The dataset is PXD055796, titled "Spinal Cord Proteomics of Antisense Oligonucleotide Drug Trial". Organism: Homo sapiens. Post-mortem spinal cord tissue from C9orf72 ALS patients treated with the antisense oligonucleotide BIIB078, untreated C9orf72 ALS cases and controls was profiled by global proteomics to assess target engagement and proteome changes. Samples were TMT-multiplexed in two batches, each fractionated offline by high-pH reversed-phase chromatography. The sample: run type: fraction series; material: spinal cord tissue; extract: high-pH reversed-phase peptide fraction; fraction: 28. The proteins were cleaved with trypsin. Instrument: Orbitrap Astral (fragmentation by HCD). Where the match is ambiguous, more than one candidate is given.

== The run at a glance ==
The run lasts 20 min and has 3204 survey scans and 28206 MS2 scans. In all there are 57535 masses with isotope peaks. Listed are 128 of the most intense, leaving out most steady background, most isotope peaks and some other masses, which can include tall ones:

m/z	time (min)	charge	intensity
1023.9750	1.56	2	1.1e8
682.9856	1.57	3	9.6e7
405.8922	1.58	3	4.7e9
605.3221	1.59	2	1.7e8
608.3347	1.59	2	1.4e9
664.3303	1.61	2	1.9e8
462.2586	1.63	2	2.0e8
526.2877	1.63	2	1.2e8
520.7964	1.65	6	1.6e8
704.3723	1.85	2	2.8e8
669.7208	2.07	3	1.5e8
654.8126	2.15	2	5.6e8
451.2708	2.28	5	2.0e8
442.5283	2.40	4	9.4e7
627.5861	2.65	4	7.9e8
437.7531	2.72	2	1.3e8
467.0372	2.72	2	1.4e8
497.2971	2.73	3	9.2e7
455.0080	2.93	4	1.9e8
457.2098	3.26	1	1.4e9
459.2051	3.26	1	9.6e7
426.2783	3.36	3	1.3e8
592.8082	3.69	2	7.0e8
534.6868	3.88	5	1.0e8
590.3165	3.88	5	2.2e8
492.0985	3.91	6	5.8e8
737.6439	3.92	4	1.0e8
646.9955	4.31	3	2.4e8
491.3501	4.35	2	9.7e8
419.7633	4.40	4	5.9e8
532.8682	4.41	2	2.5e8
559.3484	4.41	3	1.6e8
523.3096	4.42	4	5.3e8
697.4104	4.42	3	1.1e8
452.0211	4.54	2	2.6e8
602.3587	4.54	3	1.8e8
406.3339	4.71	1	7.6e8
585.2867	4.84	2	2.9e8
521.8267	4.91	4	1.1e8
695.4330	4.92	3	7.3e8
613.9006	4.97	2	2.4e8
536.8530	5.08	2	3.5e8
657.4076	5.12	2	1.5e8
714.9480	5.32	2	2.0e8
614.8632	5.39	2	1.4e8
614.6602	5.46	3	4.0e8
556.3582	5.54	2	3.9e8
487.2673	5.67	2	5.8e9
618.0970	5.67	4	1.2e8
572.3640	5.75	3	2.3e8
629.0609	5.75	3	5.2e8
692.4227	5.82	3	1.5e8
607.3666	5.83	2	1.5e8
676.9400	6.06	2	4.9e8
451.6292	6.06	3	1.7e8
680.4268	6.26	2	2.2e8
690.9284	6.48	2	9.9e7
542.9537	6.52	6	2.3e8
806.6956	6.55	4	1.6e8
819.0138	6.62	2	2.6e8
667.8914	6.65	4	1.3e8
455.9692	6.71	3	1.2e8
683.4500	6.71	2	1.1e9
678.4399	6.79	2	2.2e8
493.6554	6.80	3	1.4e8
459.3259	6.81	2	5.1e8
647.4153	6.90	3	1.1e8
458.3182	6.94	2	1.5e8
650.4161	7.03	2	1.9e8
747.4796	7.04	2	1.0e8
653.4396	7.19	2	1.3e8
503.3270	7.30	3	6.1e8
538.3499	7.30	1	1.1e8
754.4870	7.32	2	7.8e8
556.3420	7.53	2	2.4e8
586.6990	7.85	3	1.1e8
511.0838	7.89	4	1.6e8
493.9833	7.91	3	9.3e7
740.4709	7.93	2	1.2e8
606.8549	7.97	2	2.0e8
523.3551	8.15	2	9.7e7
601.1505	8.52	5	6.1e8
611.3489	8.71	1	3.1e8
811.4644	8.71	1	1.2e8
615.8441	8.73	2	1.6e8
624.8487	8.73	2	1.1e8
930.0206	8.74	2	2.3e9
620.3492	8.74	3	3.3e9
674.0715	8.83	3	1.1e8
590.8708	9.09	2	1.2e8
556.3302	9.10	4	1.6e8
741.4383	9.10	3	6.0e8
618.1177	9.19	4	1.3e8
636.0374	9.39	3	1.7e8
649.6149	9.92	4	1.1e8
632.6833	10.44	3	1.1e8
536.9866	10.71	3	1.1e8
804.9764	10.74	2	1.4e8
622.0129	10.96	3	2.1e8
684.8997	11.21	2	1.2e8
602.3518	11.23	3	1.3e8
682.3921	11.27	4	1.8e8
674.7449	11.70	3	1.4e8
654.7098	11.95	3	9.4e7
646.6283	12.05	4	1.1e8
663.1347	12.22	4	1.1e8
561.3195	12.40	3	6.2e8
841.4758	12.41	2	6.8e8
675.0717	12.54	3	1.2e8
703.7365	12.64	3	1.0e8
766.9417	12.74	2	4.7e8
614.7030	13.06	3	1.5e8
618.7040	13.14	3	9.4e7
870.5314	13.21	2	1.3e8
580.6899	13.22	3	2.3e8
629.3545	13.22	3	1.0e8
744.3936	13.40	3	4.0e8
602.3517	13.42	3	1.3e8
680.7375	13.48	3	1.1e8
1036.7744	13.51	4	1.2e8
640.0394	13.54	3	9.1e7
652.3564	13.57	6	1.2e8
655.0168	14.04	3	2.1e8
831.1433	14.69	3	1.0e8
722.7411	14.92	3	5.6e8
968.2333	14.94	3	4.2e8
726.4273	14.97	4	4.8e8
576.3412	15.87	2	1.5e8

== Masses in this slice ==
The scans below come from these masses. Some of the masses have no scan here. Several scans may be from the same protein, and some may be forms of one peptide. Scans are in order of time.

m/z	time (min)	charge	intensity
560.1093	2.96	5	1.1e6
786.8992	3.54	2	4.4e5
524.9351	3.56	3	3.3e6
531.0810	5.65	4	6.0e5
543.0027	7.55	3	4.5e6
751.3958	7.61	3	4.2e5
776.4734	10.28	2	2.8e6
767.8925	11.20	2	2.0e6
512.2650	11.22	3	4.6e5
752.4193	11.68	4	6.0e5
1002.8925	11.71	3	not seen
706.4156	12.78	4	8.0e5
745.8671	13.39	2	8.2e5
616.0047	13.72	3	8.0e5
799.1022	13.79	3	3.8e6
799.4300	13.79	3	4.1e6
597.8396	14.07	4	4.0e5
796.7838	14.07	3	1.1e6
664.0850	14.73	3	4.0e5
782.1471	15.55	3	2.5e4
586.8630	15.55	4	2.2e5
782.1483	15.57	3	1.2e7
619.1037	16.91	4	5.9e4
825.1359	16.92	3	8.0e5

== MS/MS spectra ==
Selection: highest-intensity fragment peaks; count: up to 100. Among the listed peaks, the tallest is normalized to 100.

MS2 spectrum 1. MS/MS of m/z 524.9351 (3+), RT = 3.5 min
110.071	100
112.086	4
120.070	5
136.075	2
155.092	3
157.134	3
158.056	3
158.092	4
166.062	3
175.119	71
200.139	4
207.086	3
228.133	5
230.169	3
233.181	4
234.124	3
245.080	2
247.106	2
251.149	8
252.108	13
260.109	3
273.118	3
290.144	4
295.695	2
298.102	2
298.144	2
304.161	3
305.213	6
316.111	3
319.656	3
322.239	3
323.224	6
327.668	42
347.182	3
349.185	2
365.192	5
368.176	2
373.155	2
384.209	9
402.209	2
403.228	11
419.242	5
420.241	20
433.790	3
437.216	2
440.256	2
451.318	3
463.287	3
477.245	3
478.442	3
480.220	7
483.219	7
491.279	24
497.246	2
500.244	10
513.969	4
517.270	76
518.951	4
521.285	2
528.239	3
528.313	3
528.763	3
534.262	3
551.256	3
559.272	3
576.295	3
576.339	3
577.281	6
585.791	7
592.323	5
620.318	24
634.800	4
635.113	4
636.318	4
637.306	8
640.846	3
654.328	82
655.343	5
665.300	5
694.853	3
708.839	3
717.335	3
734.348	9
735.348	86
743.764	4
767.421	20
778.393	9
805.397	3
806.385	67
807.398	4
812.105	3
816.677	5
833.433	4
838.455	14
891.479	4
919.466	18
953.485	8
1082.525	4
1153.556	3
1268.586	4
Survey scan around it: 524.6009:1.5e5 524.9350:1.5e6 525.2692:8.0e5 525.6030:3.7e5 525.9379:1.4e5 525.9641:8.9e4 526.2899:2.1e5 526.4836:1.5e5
Peptide: (tmtpro)-DAEDALHNLDR (almost certain, 99%)
Fragment matches:
| m/z | ion |
|---|---|
| 110.07 | imm. H |
| 112.09 | imm. R-NH3 |
| 158.09 | y1-NH3 |
| 175.12 | y1 |
| 200.14 | internal NL-CO |
| 228.13 | internal NL |
| 251.15 | internal LH |
| 252.11 | internal HN |
| 273.12 | y2-NH3 |
| 290.14 | y2 |
| 298.10 | internal AED-H2O |
| 305.21 | tag ion |
| 316.11 | internal AED |
| 327.67 | y5 2+ |
| 365.19 | internal LHN |
| 384.21 | y6 2+ |
| 403.23 | y3 |
| 420.24 | b1 |
| 437.22 | internal DALH |
| 463.29 | a2 |
| 477.25 | y8 2+ |
| 480.22 | internal HNLD |
| 491.28 | b2 |
| 500.24 | y4-NH3 |
| 517.27 | y4 |
| 528.76 | b7 2+ |
| 577.28 | y10 2+ |
| 585.79 | b8 2+ |
| 592.32 | a3 |
| 620.32 | b3 |
| 636.32 | y5-H2O |
| 637.31 | y5-NH3 |
| 654.33 | y5 |
| 717.34 | b4-H2O |
| 735.35 | b4 |
| 767.42 | y6 |
| 778.39 | a5 |
| 806.39 | b5 |
| 838.46 | y7 |
| 919.47 | b6 |
| 953.49 | y8 |
| 1082.53 | y9 |
| 1153.56 | y10 |

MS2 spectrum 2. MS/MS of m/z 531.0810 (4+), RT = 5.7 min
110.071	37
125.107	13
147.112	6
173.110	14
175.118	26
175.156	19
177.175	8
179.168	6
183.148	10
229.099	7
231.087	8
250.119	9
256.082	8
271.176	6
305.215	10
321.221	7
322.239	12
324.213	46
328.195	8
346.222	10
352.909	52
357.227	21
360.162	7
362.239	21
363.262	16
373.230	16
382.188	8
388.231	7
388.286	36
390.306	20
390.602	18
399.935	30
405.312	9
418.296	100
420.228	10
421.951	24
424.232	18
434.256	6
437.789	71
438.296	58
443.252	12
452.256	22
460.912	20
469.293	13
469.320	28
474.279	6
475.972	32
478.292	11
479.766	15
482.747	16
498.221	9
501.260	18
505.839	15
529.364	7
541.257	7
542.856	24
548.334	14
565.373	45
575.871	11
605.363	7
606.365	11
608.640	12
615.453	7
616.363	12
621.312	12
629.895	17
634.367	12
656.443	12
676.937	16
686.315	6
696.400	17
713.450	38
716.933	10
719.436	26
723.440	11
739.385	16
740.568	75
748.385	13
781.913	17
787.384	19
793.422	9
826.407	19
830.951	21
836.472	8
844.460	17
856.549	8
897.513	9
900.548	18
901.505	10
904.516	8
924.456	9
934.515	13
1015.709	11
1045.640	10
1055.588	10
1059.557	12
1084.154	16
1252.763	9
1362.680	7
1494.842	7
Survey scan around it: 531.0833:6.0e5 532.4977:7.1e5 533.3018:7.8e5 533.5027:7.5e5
Peptide: (tmtpro)-HK(tmtpro)PLLIDMNK(tmtpro) (highly likely, 85%)
Fragment matches:
| m/z | ion |
|---|---|
| 110.07 | imm. H |
| 305.22 | tag ion |
| 362.24 | b4 3+ |
| 399.94 | b5 3+ |
| 437.79 | b2 2+ |
| 475.97 | b7 3+ |
| 542.86 | b4 2+ |
| 548.33 | y2-NH3 |
| 696.40 | y3 |
| 713.45 | b7 2+ |
| 793.42 | y4-H2O |

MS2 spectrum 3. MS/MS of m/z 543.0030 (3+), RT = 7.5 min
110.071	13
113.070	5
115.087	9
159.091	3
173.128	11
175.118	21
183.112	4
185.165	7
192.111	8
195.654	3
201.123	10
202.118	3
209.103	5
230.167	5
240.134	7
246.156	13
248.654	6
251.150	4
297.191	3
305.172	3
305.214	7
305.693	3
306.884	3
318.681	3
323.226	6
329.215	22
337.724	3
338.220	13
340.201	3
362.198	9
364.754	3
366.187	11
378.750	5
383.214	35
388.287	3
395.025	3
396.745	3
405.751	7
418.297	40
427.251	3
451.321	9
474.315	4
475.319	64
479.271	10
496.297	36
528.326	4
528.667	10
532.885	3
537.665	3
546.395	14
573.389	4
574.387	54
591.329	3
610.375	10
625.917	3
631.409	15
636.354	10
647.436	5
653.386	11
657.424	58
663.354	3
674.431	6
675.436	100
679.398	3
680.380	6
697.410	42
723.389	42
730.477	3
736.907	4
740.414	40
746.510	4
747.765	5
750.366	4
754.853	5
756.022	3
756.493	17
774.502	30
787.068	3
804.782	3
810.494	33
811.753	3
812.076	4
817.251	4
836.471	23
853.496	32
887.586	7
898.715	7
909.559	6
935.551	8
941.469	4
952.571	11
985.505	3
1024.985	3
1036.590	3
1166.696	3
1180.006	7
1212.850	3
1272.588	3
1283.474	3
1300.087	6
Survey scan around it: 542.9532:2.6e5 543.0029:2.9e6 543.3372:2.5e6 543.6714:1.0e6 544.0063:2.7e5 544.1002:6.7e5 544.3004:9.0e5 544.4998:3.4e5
Peptide: (tmtpro)-IGVTVLSR(cit)IHAR (highly likely, 90%)
Fragment matches:
| m/z | ion |
|---|---|
| 110.07 | imm. H |
| 173.13 | internal VT-CO |
| 175.12 | y1 |
| 183.11 | internal VT-H2O |
| 192.11 | y3 2+ |
| 201.12 | internal VT |
| 209.10 | internal HA |
| 246.16 | y2 |
| 248.65 | y4 2+ |
| 251.15 | internal IH |
| 305.21 | tag ion |
| 318.68 | y5-NH3 2+ |
| 362.20 | y6-NH3 2+ |
| 366.19 | y3-NH3 |
| 383.21 | y3 |
| 418.30 | b1 |
| 427.25 | y7 2+ |
| 475.32 | b2 |
| 479.27 | y4-NH3 |
| 496.30 | y4 |
| 546.40 | a3 |
| 574.39 | b3 |
| 636.35 | y5-NH3 |
| 647.44 | a4 |
| 653.39 | y5 |
| 657.42 | b4-H2O |
| 675.44 | b4 |
| 723.39 | y6-NH3 |
| 740.41 | y6 |
| 746.51 | a5 |
| 756.49 | b5-H2O |
| 774.50 | b5 |
| 836.47 | y7-NH3 |
| 853.50 | y7 |
| 887.59 | b6 |
| 952.57 | y8 |
| 1036.59 | y9-NH3 |

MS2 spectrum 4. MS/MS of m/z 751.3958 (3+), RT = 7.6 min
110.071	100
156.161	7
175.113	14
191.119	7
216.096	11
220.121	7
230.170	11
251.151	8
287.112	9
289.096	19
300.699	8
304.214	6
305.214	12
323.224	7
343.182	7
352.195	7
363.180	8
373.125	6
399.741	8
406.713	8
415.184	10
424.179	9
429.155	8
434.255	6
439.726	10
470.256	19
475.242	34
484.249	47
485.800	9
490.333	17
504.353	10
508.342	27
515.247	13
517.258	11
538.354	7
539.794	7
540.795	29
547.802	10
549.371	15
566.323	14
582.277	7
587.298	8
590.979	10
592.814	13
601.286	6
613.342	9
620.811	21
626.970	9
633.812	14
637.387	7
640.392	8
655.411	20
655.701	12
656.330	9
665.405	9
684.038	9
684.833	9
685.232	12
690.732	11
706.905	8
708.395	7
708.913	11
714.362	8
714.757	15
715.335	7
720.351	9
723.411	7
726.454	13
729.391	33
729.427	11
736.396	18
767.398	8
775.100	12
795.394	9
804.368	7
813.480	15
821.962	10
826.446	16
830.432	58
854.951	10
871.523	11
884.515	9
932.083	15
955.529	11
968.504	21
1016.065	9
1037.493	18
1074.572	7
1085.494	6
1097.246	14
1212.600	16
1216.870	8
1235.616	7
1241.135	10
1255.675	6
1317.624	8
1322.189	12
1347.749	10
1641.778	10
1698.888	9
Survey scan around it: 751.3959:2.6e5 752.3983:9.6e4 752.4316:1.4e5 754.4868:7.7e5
Peptide: (tmtpro)-FNYTHIC(cam)AGASAFGK(tmtpro) (almost certain, 99%)
Fragment matches:
| m/z | ion |
|---|---|
| 110.07 | imm. H |
| 216.10 | internal GAS |
| 289.10 | internal C(cam)AG |
| 305.21 | tag ion |
| 434.26 | y6-NH3 2+ |
| 475.24 | b5-H2O 2+ |
| 484.25 | b5 2+ |
| 490.33 | y2-H2O |
| 508.34 | y2 |
| 540.80 | b6 2+ |
| 566.32 | b2 |
| 620.81 | b7 2+ |
| 655.41 | y3 |
| 656.33 | b8 2+ |
| 684.83 | b9 2+ |
| 720.35 | b10 2+ |
| 726.45 | y4 |
| 729.39 | b3 |
| 813.48 | y5 |
| 830.43 | b4 |
| 884.52 | y6 |

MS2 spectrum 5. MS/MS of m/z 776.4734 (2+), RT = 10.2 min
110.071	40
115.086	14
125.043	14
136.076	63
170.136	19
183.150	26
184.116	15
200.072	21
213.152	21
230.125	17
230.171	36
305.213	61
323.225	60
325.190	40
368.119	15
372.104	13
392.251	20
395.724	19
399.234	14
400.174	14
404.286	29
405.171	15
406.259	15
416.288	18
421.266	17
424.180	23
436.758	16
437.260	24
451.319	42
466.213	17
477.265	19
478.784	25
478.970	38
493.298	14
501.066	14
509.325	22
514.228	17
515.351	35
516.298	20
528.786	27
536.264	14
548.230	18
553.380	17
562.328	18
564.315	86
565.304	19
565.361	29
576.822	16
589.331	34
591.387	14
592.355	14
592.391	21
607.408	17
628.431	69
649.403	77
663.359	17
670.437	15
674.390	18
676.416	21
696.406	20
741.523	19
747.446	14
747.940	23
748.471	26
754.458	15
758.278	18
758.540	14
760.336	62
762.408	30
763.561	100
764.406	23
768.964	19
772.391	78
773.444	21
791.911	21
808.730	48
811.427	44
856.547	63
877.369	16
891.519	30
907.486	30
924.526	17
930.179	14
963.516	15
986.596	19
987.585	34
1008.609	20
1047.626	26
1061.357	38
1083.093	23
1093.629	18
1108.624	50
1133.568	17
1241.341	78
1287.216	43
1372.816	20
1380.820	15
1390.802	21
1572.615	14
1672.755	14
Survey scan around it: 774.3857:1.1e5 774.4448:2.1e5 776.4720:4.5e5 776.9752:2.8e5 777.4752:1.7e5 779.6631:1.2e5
Peptide: (tmtpro)-PLLIDMNK(tmtpro) (more likely than not, 80%)
Fragment matches:
| m/z | ion |
|---|---|
| 305.21 | tag ion |
| 451.32 | y1 |
| 515.35 | b2 |
| 565.36 | y2 |
| 628.43 | b3 |
| 696.41 | y3 |
| 741.52 | b4 |
| 811.43 | y4 |
| 856.55 | b5 |
| 907.49 | y5-NH3 |
| 924.53 | y5 |
| 987.59 | b6 |

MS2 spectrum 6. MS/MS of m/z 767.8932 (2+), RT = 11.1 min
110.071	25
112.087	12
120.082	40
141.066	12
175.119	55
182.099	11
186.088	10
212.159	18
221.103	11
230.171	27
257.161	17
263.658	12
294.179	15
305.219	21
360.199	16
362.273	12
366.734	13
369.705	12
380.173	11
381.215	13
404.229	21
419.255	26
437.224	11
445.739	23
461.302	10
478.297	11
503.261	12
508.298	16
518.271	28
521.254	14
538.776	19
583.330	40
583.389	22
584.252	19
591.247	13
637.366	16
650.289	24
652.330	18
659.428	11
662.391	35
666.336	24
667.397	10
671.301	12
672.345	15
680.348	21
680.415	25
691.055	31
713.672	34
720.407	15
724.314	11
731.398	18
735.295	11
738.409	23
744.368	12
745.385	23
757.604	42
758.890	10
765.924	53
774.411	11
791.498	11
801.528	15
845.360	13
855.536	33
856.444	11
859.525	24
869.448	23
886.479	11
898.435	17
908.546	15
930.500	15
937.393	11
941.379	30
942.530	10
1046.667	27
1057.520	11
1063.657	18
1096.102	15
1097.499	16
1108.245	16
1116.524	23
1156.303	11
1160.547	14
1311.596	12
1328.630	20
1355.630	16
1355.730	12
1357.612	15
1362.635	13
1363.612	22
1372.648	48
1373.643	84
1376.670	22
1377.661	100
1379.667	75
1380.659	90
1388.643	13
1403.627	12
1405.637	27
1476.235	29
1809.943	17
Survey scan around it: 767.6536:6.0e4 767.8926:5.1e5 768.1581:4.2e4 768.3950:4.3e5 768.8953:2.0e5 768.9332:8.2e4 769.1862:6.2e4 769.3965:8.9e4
Peptide: (tmtpro)-NFATMMNFVR (highly likely, 95%)
Fragment matches:
| m/z | ion |
|---|---|
| 112.09 | imm. R-NH3 |
| 120.08 | imm. F |
| 175.12 | y1 |
| 257.16 | y2-NH3 |
| 404.23 | y3-NH3 |
| 419.26 | b1 |
| 518.27 | y4-NH3 |
| 637.37 | b3 |
| 666.34 | y5 |
| 720.41 | b4-H2O |
| 738.41 | b4 |
| 758.89 | parent-H2O 2+ |
| 869.45 | b5 |
| 898.44 | y7 |
| 1097.50 | b7-NH3 |
| 1116.52 | y9 |

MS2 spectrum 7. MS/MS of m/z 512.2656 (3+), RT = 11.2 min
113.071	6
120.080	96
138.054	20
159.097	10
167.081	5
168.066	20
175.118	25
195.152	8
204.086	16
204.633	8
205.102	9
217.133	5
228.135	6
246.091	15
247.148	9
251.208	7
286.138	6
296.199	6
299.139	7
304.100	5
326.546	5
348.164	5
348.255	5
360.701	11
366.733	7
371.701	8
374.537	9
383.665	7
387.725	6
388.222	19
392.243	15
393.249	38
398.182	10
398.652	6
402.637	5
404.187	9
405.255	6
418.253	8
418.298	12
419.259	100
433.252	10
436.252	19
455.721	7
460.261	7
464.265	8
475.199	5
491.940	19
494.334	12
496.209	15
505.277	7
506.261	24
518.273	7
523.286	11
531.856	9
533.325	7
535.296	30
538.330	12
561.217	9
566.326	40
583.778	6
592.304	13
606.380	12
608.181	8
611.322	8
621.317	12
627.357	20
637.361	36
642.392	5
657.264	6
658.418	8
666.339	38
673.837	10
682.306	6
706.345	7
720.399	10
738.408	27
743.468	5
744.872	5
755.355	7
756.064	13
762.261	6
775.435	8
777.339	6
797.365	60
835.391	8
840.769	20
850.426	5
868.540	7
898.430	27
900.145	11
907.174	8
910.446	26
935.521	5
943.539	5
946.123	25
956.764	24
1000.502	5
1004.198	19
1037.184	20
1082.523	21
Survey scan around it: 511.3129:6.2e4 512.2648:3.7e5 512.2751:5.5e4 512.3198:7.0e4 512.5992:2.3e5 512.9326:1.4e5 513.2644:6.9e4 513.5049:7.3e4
Same neutral mass as scan 6, at another charge and at about the same time. Recurring here: that scan's b1, b3, b4, y1, y5 and y7.
Peptide: (tmtpro)-NFATMMNFVR (almost certain, 99%)
Fragment matches:
| m/z | ion |
|---|---|
| 120.08 | imm. F |
| 175.12 | y1 |
| 419.26 | b1 |
| 506.26 | parent-H2O 3+ |
| 518.27 | y4-NH3 |
| 535.30 | y4 |
| 538.33 | a2 |
| 566.33 | b2 |
| 637.36 | b3 |
| 666.34 | y5 |
| 720.40 | b4-H2O |
| 738.41 | b4 |
| 797.37 | y6 |
| 898.43 | y7 |
| 1000.50 | b6 |

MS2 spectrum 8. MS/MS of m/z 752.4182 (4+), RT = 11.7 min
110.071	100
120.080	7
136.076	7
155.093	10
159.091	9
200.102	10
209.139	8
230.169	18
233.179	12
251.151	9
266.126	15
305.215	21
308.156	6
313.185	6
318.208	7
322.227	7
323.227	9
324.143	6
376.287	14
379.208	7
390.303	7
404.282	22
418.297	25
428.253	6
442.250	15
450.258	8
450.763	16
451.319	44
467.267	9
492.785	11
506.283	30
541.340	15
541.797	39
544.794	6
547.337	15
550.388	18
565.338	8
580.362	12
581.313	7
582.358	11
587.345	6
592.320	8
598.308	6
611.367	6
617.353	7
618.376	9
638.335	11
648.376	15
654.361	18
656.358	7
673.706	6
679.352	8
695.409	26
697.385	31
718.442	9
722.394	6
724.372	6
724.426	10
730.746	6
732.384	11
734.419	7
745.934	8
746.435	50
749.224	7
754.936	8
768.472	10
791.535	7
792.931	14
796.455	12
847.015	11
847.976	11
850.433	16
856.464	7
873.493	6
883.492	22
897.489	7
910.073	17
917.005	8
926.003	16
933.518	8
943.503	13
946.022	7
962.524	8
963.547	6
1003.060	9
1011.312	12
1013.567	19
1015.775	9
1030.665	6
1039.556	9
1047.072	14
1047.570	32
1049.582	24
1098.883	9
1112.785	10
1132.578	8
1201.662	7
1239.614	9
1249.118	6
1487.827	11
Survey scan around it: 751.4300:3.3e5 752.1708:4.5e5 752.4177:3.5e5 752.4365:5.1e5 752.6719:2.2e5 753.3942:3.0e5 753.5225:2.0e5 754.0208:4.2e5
Peptide: (tmtpro)-LEAQHQALVTLWHQLHVDMK(tmtpro) as its M+1 isotope (almost certain, 99%)
Fragment matches:
| m/z | ion |
|---|---|
| 110.07 | imm. H |
| 159.09 | imm. W |
| 305.22 | tag ion |
| 313.19 | internal QAL |
| 379.21 | internal HQL |
| 390.30 | a1 |
| 418.30 | b1 |
| 442.25 | b5 2+ |
| 451.32 | y1 |
| 506.28 | b6 2+ |
| 541.80 | b7 2+ |
| 547.34 | b2 |
| 565.34 | y2-NH3 |
| 582.36 | y2 |
| 618.38 | b3 |
| 656.36 | y8 2+ |
| 697.39 | y3 |
| 718.44 | a4 |
| 745.93 | b11-H2O 2+ |
| 746.44 | b4 |
| 754.94 | b11 2+ |
| 796.46 | y4 |
| 847.98 | b12 2+ |
| 856.46 | y11 2+ |
| 883.49 | b5 |
| 897.49 | y12-NH3 2+ |
| 933.52 | y5 |

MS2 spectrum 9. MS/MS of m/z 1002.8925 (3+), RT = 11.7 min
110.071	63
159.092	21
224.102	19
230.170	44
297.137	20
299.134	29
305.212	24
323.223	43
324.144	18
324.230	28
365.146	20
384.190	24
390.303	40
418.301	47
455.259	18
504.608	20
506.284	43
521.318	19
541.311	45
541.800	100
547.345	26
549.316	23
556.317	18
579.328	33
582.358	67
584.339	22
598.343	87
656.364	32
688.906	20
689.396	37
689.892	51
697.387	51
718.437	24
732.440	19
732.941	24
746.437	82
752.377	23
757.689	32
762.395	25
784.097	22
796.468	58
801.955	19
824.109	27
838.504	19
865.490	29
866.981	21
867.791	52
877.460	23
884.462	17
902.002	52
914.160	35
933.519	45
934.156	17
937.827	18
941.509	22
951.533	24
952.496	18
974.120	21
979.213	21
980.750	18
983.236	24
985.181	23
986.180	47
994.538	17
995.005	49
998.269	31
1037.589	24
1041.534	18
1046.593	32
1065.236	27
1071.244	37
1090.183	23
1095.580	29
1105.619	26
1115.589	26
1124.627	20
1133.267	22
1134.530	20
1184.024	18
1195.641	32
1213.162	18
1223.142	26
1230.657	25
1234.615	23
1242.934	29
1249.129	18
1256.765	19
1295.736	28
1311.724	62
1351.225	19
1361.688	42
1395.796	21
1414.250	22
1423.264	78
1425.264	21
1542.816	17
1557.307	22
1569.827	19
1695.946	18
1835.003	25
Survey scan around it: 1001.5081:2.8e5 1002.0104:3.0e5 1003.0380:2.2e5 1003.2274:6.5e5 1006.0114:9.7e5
Peptide: (tmtpro)-LEAQHQALVTLWHQLHVDMK(tmtpro) as its M+1 isotope (almost certain, 99%)
Fragment matches:
| m/z | ion |
|---|---|
| 110.07 | imm. H |
| 159.09 | imm. W |
| 390.30 | a1 |
| 418.30 | b1 |
| 506.28 | b6 2+ |
| 541.80 | b7 2+ |
| 547.35 | b2 |
| 579.33 | y7-NH3 2+ |
| 582.36 | y2 |
| 598.34 | b8 2+ |
| 656.36 | y8 2+ |
| 689.40 | b10-H2O 2+ |
| 689.89 | b10-NH3 2+ |
| 697.39 | y3 |
| 746.44 | b4 |
| 796.47 | y4 |
| 865.49 | b5-H2O |
| 933.52 | y5 |
| 994.54 | b6-NH3 |
| 1046.59 | y6 |
| 1105.62 | b16 2+ |
| 1311.72 | y8 |
| 1395.80 | b10 |

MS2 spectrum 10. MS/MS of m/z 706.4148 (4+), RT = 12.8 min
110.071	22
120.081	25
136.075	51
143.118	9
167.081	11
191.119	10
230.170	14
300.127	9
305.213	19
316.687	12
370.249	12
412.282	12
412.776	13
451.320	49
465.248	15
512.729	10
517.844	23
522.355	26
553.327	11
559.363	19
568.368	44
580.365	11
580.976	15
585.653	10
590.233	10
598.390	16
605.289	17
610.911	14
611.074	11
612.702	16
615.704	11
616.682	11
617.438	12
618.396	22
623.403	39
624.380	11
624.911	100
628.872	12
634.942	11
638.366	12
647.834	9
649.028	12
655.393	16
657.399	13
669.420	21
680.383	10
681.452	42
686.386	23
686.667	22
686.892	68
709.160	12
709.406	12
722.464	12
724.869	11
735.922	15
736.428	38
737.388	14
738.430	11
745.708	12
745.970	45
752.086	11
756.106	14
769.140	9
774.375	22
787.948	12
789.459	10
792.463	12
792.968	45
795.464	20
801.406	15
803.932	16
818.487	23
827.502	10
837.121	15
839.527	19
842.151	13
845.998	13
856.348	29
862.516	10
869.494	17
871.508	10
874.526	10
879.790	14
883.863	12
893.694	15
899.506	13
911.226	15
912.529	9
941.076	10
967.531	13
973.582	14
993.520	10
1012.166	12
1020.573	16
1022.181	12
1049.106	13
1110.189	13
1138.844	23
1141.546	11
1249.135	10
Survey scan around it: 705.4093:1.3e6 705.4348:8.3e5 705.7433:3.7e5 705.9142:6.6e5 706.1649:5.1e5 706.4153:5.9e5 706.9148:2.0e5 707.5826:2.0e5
Peptide: (tmtpro)-K(tmtpro)EYGGLDVLVNNAGIAFK(tmtpro) as its M+2 isotope (about even, 45%) or (tmtpro)-K(tmtpro)EYGGLDVLVN(deam)NAGIAFK(tmtpro) as its M+1 isotope (about even, 40%) or (tmtpro)-K(tmtpro)EYGGLDVLVNN(deam)AGIAFK(tmtpro) as its M+1 isotope (less likely, 5%)
The extra dalton could be deamidation or an isotope peak.
Fragment matches (best match):
| m/z | ion |
|---|---|
| 120.08 | imm. F |
| 136.08 | imm. Y |
| 305.21 | tag ion |
| 451.32 | y1 |
| 598.39 | y2 |
| 628.87 | b6 2+ |
| 669.42 | y3 |
| 686.39 | b7 2+ |
| 686.89 | b7 2+ M+1 |
| 735.92 | b8 2+ |
| 736.43 | b8 2+ M+1 |
| 792.46 | b9 2+ |
| 792.97 | b9 2+ M+1 |
| 839.53 | y5 |

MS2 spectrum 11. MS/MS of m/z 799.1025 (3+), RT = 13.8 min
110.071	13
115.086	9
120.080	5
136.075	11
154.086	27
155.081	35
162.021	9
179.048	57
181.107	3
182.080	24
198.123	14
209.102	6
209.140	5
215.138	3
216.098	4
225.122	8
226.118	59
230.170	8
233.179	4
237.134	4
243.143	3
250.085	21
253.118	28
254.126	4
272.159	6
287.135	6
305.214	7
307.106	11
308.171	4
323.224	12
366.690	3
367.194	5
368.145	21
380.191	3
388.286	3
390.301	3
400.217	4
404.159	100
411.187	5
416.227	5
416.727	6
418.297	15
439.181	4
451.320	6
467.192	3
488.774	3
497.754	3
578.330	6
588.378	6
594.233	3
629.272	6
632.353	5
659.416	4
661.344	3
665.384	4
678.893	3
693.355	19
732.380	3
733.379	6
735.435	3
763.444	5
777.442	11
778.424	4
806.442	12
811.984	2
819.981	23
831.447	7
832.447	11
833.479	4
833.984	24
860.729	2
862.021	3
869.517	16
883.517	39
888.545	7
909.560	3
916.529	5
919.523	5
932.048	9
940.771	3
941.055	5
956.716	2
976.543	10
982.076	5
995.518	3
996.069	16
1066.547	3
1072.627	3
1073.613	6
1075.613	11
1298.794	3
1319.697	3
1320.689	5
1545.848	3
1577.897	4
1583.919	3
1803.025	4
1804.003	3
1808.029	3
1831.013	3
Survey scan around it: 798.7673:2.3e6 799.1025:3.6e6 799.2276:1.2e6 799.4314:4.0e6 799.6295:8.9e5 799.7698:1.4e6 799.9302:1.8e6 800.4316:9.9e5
Peptide: (tmtpro)-LC(cam)DLLGVPRPQLVPQPGAC(cam) as its M+1 isotope (almost certain, 99%)
Fragment matches:
| m/z | ion |
|---|---|
| 179.05 | y1 |
| 226.12 | internal PGA |
| 250.09 | y2 |
| 305.21 | tag ion |
| 307.11 | y3 |
| 380.19 | internal PQPG |
| 390.30 | a1 |
| 404.16 | y4 |
| 418.30 | b1 |
| 578.33 | b2 |
| 629.27 | y6 |
| 693.36 | b3 |
| 777.44 | b11 2+ |
| 806.44 | b4 |
| 833.98 | b12 2+ |
| 883.52 | b13 2+ |
| 919.52 | b5 |
| 932.05 | b14 2+ |
| 976.54 | b6 |
| 996.07 | b15 2+ |
| 1066.55 | y10 |
| 1075.61 | b7 |
| 1319.70 | y12 |
| 1320.69 | y12 M+1 |

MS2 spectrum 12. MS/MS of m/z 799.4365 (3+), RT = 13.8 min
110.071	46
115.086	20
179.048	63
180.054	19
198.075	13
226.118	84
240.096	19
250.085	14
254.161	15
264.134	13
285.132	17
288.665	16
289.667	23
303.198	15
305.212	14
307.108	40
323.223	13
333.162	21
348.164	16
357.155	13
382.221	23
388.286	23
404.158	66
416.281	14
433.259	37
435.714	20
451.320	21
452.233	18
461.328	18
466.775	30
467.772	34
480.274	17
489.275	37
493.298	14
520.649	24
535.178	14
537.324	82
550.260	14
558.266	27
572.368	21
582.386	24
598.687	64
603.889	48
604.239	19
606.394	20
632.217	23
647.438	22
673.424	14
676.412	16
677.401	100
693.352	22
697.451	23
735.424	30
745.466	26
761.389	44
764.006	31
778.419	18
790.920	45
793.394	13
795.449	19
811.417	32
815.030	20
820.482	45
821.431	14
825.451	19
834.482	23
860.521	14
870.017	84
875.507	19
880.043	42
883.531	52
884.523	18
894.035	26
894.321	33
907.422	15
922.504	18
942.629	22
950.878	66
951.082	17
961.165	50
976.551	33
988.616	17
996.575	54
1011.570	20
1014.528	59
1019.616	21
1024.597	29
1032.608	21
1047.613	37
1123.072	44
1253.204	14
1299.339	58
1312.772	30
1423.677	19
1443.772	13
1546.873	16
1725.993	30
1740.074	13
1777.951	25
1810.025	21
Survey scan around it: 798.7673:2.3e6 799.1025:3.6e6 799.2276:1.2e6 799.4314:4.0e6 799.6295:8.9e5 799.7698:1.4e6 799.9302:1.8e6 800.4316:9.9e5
Peptide: (tmtpro)-LC(cam)DLLGVPRPQLVPQPGAC(cam) as its M+2 isotope (less likely, 35%)
Fragment matches:
| m/z | ion |
|---|---|
| 179.05 | y1 |
| 250.09 | y2 |
| 305.21 | tag ion |
| 307.11 | y3 |
| 404.16 | y4 |
| 693.35 | b3 |
| 883.53 | b13 2+ |
| 976.55 | b6 |

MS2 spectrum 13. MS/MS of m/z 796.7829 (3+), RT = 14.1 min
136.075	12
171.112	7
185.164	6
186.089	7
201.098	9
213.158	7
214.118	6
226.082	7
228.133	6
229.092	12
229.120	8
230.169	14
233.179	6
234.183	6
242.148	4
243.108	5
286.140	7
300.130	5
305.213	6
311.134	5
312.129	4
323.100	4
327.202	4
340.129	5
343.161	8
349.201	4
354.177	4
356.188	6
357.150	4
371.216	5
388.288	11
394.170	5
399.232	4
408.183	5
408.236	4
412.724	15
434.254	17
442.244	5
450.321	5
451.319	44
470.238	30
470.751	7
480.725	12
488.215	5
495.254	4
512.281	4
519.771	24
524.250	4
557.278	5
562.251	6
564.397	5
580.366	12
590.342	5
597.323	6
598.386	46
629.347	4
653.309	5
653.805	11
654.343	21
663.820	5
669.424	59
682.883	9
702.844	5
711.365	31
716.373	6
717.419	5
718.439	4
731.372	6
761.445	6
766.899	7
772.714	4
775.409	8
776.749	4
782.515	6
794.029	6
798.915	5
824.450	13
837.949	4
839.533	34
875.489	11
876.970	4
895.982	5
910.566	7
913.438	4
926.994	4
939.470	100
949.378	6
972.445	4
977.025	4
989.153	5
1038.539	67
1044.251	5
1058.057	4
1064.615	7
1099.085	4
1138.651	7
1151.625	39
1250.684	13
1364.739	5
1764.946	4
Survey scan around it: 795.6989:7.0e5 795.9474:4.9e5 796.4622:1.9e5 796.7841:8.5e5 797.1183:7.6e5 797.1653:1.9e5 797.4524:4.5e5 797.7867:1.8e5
Peptide: (tmtpro)-EYGGLDVLVNNAGIAFK(tmtpro) (almost certain, 99%)
Fragment matches:
| m/z | ion |
|---|---|
| 136.08 | imm. Y |
| 171.11 | internal GL |
| 185.16 | internal VL-CO |
| 186.09 | internal NA |
| 201.10 | internal NN-CO |
| 213.16 | internal VL |
| 214.12 | internal VN |
| 228.13 | internal GGL |
| 229.09 | internal NN |
| 229.12 | internal LD |
| 242.15 | internal AGI |
| 243.11 | internal NAG |
| 286.14 | internal GLD |
| 300.13 | internal NNA |
| 305.21 | tag ion |
| 327.20 | internal LVN |
| 343.16 | internal GGLD |
| 357.15 | internal NNAG |
| 434.25 | b1 |
| 451.32 | y1 |
| 597.32 | b2 |
| 598.39 | y2 |
| 654.34 | b3 |
| 669.42 | y3 |
| 711.37 | b4 |
| 782.52 | y4 |
| 824.45 | b5 |
| 839.53 | y5 |
| 910.57 | y6 |
| 939.47 | b6 |
| 1038.54 | b7 |
| 1138.65 | y8 |
| 1151.63 | b8 |
| 1250.68 | b9 |
| 1364.74 | b10 |

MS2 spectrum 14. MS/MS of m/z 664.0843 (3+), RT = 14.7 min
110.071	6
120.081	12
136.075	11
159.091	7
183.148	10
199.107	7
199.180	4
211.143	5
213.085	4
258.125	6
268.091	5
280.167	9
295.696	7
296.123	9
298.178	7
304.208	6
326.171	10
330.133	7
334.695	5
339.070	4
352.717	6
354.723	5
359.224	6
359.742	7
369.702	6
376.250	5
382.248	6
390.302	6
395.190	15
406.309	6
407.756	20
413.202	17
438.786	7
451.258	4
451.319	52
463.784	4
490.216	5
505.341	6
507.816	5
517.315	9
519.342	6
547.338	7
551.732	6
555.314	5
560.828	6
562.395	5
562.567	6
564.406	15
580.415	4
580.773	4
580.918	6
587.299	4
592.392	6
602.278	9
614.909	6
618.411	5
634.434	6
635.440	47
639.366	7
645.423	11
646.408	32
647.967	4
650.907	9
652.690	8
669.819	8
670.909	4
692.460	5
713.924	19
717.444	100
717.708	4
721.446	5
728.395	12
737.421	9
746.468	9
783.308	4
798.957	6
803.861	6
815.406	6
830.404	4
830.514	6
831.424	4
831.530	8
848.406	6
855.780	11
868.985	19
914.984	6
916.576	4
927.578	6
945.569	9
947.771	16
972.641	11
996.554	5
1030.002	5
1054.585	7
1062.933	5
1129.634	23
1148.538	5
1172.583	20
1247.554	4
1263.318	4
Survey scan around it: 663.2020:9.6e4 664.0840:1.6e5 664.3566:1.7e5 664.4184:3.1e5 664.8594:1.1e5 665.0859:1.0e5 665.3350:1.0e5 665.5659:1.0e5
Peptide: (tmtpro)-LEVAPISDIIAIK(tmtpro) (almost certain, 99%)
Fragment matches:
| m/z | ion |
|---|---|
| 390.30 | a1 |
| 413.20 | internal PISD |
| 451.32 | y1 |
| 519.34 | a2 |
| 547.34 | b2 |
| 564.41 | y2 |
| 618.41 | a3 |
| 635.44 | y3 |
| 639.37 | internal PISDII |
| 646.41 | b3 |
| 717.44 | b4 |
| 927.58 | b6 |
| 1129.63 | b8 |

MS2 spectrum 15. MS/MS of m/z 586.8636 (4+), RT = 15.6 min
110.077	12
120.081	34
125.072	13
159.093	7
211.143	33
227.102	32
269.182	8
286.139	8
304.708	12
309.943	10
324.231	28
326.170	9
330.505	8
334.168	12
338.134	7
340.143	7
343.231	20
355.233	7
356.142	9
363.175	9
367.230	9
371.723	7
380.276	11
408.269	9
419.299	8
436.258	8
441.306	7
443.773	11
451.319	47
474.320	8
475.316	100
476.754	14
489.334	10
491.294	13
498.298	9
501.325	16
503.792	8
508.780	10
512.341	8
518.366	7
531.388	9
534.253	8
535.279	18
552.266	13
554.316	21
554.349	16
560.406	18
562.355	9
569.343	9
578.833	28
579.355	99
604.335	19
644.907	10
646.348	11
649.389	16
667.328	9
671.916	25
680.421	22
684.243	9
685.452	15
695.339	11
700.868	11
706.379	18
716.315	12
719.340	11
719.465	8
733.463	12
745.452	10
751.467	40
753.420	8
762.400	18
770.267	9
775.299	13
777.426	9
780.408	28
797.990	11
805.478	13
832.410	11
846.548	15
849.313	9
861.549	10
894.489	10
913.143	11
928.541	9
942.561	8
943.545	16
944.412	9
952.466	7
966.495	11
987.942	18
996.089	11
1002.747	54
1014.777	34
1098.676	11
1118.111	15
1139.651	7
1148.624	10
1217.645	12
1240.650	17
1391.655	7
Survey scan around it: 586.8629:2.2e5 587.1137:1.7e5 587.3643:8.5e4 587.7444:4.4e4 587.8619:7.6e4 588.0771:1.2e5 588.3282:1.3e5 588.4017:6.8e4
Peptide: (tmtpro)-GLLPEELTPLILATQK(tmtpro) (highly likely, 90%)
Fragment matches:
| m/z | ion |
|---|---|
| 338.13 | internal PEE-H2O |
| 356.14 | internal PEE |
| 367.23 | y4-H2O 2+ |
| 451.32 | y1 |
| 475.32 | b2 |
| 560.41 | a3 |
| 562.36 | y2-NH3 |
| 644.91 | y9 2+ |
| 667.33 | internal PEELTP |
| 680.42 | y3 |
| 685.45 | b4 |
| 751.47 | y4 |
| 943.55 | b6 |
| 1139.65 | b8-H2O |

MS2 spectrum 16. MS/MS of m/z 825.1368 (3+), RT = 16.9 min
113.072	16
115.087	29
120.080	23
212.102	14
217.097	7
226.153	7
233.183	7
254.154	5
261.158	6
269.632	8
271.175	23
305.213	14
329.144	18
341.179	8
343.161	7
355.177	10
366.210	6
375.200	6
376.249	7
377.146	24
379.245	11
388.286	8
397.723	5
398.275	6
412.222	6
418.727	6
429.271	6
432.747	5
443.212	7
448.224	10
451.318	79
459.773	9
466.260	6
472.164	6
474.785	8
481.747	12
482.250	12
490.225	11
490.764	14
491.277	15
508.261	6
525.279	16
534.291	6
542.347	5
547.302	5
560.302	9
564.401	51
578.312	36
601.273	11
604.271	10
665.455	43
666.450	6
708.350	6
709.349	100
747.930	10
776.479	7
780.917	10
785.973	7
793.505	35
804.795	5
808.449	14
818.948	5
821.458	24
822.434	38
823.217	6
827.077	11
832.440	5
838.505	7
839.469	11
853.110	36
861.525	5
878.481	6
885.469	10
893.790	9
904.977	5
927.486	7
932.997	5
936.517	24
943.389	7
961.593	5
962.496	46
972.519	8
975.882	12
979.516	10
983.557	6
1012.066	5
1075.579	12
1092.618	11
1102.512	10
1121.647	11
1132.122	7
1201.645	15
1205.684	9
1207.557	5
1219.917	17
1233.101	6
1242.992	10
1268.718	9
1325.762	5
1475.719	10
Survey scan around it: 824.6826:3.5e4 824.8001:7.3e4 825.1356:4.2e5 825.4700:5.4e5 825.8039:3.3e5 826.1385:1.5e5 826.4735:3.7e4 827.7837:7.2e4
Peptide: (tmtpro)-ADSMIR(cit)LLFNDVQTLK(tmtpro) (highly likely, 90%)
Fragment matches:
| m/z | ion |
|---|---|
| 120.08 | imm. F |
| 261.16 | internal LF |
| 271.18 | internal IR(cit) |
| 305.21 | tag ion |
| 329.14 | internal NDV |
| 343.16 | internal DVQ |
| 375.20 | internal LFN |
| 376.25 | b1 |
| 377.15 | internal FND |
| 451.32 | y1 |
| 481.75 | b6-NH3 2+ |
| 482.25 | b6-NH3 2+ M+1 |
| 490.23 | internal LFND |
| 491.28 | b2 |
| 560.30 | b3-H2O |
| 564.40 | y2 |
| 578.31 | b3 |
| 665.46 | y3 |
| 709.35 | b4 |
| 776.48 | y4-NH3 |
| 793.51 | y4 |
| 822.43 | b5 |
| 832.44 | b12-NH3 2+ |
| 904.98 | b13 2+ |
| 962.50 | b6-NH3 |
| 979.52 | b6 |
| 983.56 | y14-NH3 2+ |
| 1075.58 | b7-NH3 |
| 1121.65 | y7 |
| 1205.68 | b8 |
| 1268.72 | y8 |

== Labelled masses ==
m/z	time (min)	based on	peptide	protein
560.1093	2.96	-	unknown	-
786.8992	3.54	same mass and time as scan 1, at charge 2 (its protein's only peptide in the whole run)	(tmtpro)-DAEDALHNLDR	SRSF10 (rests on one peptide)
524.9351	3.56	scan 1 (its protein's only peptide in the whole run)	(tmtpro)-DAEDALHNLDR	SRSF10 (rests on one peptide)
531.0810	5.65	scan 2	(tmtpro)-HK(tmtpro)PLLIDMNK(tmtpro)	PLEC
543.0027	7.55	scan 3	(tmtpro)-IGVTVLSR(cit)IHAR	CBR1
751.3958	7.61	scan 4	(tmtpro)-FNYTHIC(cam)AGASAFGK(tmtpro)	ETFA
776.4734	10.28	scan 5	(tmtpro)-PLLIDMNK(tmtpro) (uncertain)	PLEC, if the peptide is right
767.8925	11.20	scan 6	(tmtpro)-NFATMMNFVR	ITGAX
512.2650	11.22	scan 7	(tmtpro)-NFATMMNFVR	ITGAX
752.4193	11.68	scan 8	(tmtpro)-LEAQHQALVTLWHQLHVDMK(tmtpro) as its M+1 isotope	PLEC
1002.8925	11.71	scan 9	(tmtpro)-LEAQHQALVTLWHQLHVDMK(tmtpro) as its M+1 isotope	PLEC
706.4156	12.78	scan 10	(tmtpro)-K(tmtpro)EYGGLDVLVNNAGIAFK(tmtpro) as its M+2 isotope (uncertain)	CBR1
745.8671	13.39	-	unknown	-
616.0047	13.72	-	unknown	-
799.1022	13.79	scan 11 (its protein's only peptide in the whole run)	(tmtpro)-LC(cam)DLLGVPRPQLVPQPGAC(cam) as its M+1 isotope	TBCD (rests on one peptide)
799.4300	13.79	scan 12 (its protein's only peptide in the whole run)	(tmtpro)-LC(cam)DLLGVPRPQLVPQPGAC(cam) as its M+2 isotope (only a guess)	TBCD, if the peptide is right (rests on one peptide)
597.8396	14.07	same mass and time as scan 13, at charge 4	(tmtpro)-EYGGLDVLVNNAGIAFK(tmtpro)	CBR1
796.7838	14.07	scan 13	(tmtpro)-EYGGLDVLVNNAGIAFK(tmtpro)	CBR1
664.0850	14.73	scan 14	(tmtpro)-LEVAPISDIIAIK(tmtpro)	ETFA
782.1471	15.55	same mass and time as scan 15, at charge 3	(tmtpro)-GLLPEELTPLILATQK(tmtpro)	ETFA
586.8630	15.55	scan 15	(tmtpro)-GLLPEELTPLILATQK(tmtpro)	ETFA
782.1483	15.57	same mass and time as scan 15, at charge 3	(tmtpro)-GLLPEELTPLILATQK(tmtpro)	ETFA
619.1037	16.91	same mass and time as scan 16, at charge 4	(tmtpro)-ADSMIR(cit)LLFNDVQTLK(tmtpro)	PLEC
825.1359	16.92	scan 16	(tmtpro)-ADSMIR(cit)LLFNDVQTLK(tmtpro)	PLEC

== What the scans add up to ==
- Scans 2, 8, 9 and 16: 3 peptides of Plectin (PLEC, Q15149). These scans cover residues 337-346, 582-597 and 1009-1028 of its 4684 residues. Scan 5 may belong here too.
- Scans 3, 10 and 13: 3 peptides of Carbonyl reductase [NADPH] 1 (CBR1, P16152). These scans cover residues 79-96 and 199-210 of its 277 residues.
- Scans 4, 14 and 15: 3 peptides of Electron transfer flavoprotein subunit alpha, mitochondrial (ETFA, P13804). These scans cover residues 86-101, 103-117 and 127-139 of its 333 residues.